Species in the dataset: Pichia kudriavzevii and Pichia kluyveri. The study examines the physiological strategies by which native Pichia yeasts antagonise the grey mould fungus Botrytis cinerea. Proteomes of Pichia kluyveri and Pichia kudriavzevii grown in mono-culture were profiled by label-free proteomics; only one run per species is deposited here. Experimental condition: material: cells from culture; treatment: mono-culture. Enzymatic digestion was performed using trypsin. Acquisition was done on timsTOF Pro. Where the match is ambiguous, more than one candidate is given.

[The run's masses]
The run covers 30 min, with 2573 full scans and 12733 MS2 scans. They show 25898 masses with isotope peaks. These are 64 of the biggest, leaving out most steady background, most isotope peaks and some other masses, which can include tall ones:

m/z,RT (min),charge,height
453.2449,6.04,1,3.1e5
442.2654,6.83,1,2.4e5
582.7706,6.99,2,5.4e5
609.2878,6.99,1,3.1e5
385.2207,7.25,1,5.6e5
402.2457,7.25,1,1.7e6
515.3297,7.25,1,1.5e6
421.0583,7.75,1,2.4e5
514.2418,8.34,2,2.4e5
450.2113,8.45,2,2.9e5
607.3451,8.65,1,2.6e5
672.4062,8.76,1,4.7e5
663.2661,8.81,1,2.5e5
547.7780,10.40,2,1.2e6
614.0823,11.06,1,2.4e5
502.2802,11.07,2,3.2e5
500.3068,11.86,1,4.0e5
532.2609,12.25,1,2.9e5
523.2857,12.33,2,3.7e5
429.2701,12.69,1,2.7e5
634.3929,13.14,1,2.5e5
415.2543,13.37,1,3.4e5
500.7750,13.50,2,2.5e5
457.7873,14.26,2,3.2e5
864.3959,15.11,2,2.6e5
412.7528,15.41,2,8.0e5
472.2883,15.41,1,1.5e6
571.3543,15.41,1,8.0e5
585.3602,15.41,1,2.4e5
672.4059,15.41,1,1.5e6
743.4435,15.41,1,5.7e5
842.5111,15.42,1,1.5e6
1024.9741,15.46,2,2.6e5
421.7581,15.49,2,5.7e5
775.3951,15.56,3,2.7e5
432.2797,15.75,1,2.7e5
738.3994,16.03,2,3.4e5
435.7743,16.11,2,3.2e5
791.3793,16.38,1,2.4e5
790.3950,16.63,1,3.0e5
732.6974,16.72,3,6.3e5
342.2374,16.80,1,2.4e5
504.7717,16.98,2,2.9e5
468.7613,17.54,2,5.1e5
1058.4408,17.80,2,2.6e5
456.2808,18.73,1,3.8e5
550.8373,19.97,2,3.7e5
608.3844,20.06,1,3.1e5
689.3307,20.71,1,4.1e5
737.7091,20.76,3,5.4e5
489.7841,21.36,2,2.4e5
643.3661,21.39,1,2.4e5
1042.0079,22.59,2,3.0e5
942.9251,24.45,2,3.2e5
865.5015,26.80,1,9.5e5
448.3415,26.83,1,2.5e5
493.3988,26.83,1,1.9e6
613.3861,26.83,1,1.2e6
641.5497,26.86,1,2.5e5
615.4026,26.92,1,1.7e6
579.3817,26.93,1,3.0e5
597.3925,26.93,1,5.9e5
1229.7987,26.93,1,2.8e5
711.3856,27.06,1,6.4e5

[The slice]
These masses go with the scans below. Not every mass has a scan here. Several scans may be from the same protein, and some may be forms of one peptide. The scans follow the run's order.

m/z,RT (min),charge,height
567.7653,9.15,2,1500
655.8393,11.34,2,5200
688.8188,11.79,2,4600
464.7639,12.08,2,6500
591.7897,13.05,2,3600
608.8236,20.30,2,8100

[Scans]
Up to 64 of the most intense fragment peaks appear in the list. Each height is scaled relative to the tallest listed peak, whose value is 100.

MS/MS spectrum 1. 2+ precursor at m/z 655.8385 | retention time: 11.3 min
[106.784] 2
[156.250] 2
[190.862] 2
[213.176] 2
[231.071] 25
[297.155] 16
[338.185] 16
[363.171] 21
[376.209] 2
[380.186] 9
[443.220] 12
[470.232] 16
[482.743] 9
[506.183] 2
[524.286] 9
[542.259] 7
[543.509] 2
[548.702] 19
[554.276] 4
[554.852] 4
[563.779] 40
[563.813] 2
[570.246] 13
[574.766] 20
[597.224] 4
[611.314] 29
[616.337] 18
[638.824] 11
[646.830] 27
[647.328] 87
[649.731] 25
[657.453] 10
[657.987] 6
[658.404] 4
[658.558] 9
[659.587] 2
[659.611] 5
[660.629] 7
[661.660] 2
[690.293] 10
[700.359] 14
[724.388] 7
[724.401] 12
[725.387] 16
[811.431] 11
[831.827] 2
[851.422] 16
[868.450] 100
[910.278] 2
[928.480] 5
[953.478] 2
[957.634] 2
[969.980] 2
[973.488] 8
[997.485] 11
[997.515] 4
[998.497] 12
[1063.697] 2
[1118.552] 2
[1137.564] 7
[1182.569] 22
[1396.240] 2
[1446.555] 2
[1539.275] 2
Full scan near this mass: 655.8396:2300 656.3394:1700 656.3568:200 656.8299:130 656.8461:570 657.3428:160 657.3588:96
Matched peaks: 297.155 -> b3-NH3; 338.185 -> y2; 443.220 -> b4; 524.286 -> y4; 554.276 -> y10-H2O++; 570.246 -> b6-NH3; 611.314 -> y5; 646.830 -> p-H2O++; 647.328 -> p-NH3++; 700.359 -> b7; 724.401 -> y6; 811.431 -> y7; 851.422 -> y8-NH3; 868.450 -> y8; 973.488 -> b10; 997.485 -> y9; 998.497 -> y9 iso1; 1118.552 -> b11-H2O; 1182.569 -> y11
Assignment: KGQEGSISSVYR 0.99

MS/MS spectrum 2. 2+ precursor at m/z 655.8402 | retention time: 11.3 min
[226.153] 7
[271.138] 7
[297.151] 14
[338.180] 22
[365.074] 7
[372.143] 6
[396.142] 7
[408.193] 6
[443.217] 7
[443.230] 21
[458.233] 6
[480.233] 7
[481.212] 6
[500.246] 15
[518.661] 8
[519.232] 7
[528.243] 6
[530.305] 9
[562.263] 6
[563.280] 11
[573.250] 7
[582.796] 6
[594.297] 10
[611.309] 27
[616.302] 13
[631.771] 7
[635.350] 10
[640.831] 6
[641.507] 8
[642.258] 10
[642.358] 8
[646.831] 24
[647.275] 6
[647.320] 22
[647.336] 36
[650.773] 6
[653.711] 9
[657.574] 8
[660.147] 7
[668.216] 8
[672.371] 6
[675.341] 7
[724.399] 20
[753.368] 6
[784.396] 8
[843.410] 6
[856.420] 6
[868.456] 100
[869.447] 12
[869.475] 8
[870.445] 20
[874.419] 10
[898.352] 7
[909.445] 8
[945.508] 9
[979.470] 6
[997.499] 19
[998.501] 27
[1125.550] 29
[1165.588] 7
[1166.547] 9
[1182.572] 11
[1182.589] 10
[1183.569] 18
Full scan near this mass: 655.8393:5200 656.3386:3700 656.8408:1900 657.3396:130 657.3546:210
The same precursor as scan 1 and at about the same time. The peaks in common include that scan's b4, y2, y5, y6, y8, y9 and y11.
Matched peaks: 297.151 -> b3-NH3; 338.180 -> y2; 443.230 -> b4; 500.246 -> b5; 563.280 -> y10++; 582.796 -> y11-H2O++; 594.297 -> y5-NH3; 611.309 -> y5; 646.831 -> p-H2O++; 647.320 -> p-NH3++; 647.336 -> p-H2O++ iso1; 724.399 -> y6; 856.420 -> b9-H2O; 868.456 -> y8; 874.419 -> b9; 979.470 -> y9-H2O; 997.499 -> y9; 1125.550 -> y10; 1182.572 -> y11
Assignment: KGQEGSISSVYR 0.99

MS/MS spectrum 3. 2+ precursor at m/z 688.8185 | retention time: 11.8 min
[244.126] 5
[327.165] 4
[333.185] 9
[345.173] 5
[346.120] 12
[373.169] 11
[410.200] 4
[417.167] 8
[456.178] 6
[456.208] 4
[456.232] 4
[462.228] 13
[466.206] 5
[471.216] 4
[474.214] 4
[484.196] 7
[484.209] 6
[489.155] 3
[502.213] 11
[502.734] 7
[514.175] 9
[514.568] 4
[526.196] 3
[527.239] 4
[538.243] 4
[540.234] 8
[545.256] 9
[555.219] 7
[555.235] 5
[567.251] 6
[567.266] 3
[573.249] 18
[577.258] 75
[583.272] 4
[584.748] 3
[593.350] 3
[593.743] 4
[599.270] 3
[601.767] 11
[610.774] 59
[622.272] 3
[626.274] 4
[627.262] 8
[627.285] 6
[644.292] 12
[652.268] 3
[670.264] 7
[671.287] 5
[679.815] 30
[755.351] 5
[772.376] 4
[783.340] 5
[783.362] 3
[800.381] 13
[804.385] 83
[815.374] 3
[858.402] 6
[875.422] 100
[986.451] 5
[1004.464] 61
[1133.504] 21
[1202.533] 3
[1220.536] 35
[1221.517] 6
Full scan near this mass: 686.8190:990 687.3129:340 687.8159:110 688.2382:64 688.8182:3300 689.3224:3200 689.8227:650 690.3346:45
Matched peaks: 244.126 -> b3; 333.185 -> y3; 373.169 -> b4; 462.228 -> y4; 484.209 -> b5-H2O; 502.213 -> b5; 502.734 -> y9++; 545.256 -> a6; 555.235 -> b6-H2O; 567.251 -> y10++; 573.249 -> b6; 577.258 -> y5; 601.767 -> y11-H2O++; 610.774 -> y11++; 670.264 -> b7-NH3; 679.815 -> p-H2O++; 783.362 -> b8-NH3; 800.381 -> b8; 804.385 -> y7; 858.402 -> y8-NH3; 875.422 -> y8; 986.451 -> y9-H2O; 1004.464 -> y9; 1133.504 -> y10; 1202.533 -> b12; 1220.536 -> y11
Assignment: GVSEEANLDETGR 0.99

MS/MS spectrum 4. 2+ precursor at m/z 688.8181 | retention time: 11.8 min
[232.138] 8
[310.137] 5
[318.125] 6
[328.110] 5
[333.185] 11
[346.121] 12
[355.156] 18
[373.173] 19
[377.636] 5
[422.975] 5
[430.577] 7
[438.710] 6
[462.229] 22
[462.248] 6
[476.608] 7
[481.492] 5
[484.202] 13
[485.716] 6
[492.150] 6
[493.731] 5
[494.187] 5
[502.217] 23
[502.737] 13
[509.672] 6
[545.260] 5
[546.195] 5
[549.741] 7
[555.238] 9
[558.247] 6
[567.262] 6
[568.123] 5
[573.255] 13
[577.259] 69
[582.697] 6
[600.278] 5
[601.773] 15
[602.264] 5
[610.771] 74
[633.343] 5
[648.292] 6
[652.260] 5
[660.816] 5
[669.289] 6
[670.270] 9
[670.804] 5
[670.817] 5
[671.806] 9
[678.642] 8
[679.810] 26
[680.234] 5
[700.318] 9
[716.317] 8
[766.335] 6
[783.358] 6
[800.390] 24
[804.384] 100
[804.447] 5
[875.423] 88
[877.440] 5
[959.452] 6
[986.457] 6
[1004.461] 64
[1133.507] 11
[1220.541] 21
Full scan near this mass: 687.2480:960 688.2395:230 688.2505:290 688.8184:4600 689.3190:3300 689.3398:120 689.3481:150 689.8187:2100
Same precursor as scan 3 and at about the same time. The peaks in common include scan 3's y7, y8, y9, y9++, y10, y10++, y11 and y11++.
Matched peaks: 232.138 -> y2; 333.185 -> y3; 355.156 -> b4-H2O; 373.173 -> b4; 462.229 -> y4; 484.202 -> b5-H2O; 493.731 -> y9-H2O++; 502.217 -> b5; 502.737 -> y9++; 545.260 -> a6; 555.238 -> b6-H2O; 558.247 -> y10-H2O++; 567.262 -> y10++; 573.255 -> b6; 577.259 -> y5; 601.773 -> y11-H2O++; 602.264 -> y11-NH3++; 610.771 -> y11++; 669.289 -> b7-H2O; 670.270 -> b7-NH3; 679.810 -> p-H2O++; 783.358 -> b8-NH3; 800.390 -> b8; 804.384 -> y7; 875.423 -> y8; 986.457 -> y9-H2O; 1004.461 -> y9; 1133.507 -> y10; 1220.541 -> y11
Assignment: GVSEEANLDETGR 0.99

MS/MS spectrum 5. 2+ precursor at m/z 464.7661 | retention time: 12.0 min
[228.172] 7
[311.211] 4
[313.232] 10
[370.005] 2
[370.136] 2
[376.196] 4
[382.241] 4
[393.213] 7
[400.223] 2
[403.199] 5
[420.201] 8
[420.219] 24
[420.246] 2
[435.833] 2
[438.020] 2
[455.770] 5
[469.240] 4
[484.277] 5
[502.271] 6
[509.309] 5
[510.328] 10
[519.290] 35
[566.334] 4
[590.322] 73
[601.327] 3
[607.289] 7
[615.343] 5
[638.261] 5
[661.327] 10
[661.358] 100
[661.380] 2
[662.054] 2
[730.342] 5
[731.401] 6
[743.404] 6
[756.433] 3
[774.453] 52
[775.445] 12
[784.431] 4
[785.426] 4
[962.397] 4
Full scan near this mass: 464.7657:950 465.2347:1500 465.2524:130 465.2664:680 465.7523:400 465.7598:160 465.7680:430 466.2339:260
Matched peaks: 403.199 -> y4-NH3; 420.219 -> y4; 502.271 -> y5-NH3; 509.309 -> b6; 519.290 -> y5; 566.334 -> b7; 590.322 -> y6; 661.358 -> y7; 756.433 -> y8-H2O; 774.453 -> y8
Assignment: GPIAAVGTSR 0.99

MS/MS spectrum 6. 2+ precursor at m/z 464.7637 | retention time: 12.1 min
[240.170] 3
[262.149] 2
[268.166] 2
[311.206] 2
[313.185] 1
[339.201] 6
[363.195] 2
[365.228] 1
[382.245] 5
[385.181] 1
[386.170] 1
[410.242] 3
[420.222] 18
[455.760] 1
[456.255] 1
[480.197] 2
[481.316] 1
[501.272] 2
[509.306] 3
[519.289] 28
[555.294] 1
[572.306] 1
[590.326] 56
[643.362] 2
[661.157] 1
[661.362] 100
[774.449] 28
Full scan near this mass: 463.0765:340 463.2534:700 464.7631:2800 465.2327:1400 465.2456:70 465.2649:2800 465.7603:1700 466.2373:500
Same precursor as scan 5 and at about the same time. Recurring here: scan 5's b6, y4, y5, y6, y7 and y8.
Matched peaks: 240.170 -> a3; 262.149 -> y2; 268.166 -> b3; 311.206 -> a4; 339.201 -> b4; 363.195 -> y3; 382.245 -> a5; 410.242 -> b5; 420.222 -> y4; 455.760 -> p-H2O++; 456.255 -> p-NH3++; 481.316 -> a6; 501.272 -> y5-H2O; 509.306 -> b6; 519.289 -> y5; 572.306 -> y6-H2O; 590.326 -> y6; 643.362 -> y7-H2O; 661.362 -> y7; 774.449 -> y8
Assignment: GPIAAVGTSR 0.99

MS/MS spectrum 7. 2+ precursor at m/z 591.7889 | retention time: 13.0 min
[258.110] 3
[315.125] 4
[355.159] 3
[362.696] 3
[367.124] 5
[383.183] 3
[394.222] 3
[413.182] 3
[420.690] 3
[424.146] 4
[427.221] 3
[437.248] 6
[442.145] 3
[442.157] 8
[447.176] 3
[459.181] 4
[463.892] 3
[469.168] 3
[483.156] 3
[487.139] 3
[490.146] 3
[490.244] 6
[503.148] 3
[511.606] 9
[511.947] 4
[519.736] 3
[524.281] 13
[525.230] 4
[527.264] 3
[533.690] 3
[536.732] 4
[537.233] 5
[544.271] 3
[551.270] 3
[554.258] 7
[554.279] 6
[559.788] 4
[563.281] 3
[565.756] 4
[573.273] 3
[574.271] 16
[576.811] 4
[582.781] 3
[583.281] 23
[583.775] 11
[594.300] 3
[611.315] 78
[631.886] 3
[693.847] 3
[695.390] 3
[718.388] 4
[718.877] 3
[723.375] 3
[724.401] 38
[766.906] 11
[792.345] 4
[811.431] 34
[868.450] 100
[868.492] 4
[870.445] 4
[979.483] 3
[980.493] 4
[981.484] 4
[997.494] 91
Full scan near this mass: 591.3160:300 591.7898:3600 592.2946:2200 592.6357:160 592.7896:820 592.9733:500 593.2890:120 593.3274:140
Against scan 1, this peptide measures about 128.10 Da lighter. Recurring here: that scan's y4, y5, y6, y7, y8 and y9. Shifted by that mass: that scan's b4 to 315.125 (b3 here).
Matched peaks: 315.125 -> b3; 362.696 -> y6++; 437.248 -> y3; 442.157 -> b5-NH3; 459.181 -> b5; 490.244 -> y9-H2O++; 524.281 -> y4; 554.258 -> b6-H2O; 554.279 -> y10-H2O++; 563.281 -> y10++; 582.781 -> p-H2O++; 583.281 -> p-NH3++; 611.315 -> y5; 724.401 -> y6; 811.431 -> y7; 868.450 -> y8; 979.483 -> y9-H2O; 980.493 -> y9-H2O iso1; 997.494 -> y9
Assignment: GQEGSISSVYR 0.99

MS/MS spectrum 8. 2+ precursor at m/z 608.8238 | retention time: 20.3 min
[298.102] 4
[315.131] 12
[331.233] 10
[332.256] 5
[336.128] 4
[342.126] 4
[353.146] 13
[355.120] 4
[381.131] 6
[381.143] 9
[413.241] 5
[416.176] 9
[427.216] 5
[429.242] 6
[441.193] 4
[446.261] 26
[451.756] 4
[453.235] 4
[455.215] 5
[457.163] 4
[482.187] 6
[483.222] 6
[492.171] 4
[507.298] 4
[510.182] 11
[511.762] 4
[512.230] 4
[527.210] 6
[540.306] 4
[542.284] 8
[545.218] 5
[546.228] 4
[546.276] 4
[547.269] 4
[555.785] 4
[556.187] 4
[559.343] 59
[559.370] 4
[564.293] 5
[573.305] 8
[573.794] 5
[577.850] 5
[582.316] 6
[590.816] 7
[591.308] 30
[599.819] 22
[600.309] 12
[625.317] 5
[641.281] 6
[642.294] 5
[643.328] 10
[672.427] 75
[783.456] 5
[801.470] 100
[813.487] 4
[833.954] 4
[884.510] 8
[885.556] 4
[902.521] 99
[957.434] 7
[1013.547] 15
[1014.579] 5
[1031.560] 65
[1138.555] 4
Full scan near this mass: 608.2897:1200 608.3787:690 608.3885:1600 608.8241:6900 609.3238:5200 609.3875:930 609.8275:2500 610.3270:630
Matched peaks: 298.102 -> b3-NH3; 315.131 -> b3; 331.233 -> y3; 413.241 -> int(ILDA); 416.176 -> b4; 446.261 -> y4; 451.756 -> y8++; 527.210 -> b5-H2O; 545.218 -> b5; 559.343 -> y5; 564.293 -> y10-H2O++; 573.305 -> y10++; 599.819 -> p-H2O++; 600.309 -> p-NH3++; 641.281 -> b6-NH3; 672.427 -> y6; 783.456 -> y7-H2O; 801.470 -> y7; 884.510 -> y8-H2O; 902.521 -> y8; 1013.547 -> y9-H2O; 1031.560 -> y9
Assignment: ANETEILDAIK 0.99

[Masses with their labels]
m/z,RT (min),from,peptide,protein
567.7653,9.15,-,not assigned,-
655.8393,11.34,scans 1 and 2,KGQEGSISSVYR,60S ribosomal protein L26-B (A0A099P6W2)
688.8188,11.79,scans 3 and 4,GVSEEANLDETGR,ATP synthase subunit alpha (A0AAV5R1Q4)
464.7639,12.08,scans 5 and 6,GPIAAVGTSR,ATP synthase subunit alpha (A0AAV5R1Q4)
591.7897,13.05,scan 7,GQEGSISSVYR,60S ribosomal protein L26-B (A0A099P6W2)
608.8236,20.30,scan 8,ANETEILDAIK,ATP synthase subunit alpha (A0AAV5R1Q4)

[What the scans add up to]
- Scans 1, 2 and 7: 2 peptides of 60S ribosomal protein L26-B (CAS74_004911, A0A099P6W2). These scans cover residues 80-91 of its 143 residues.
- Scans 3, 4, 5, 6 and 8: 3 peptides of ATP synthase subunit alpha (DAPK24_019300, A0AAV5R1Q4). These scans cover residues 54-66, 155-164 and 510-520 of its 544 residues.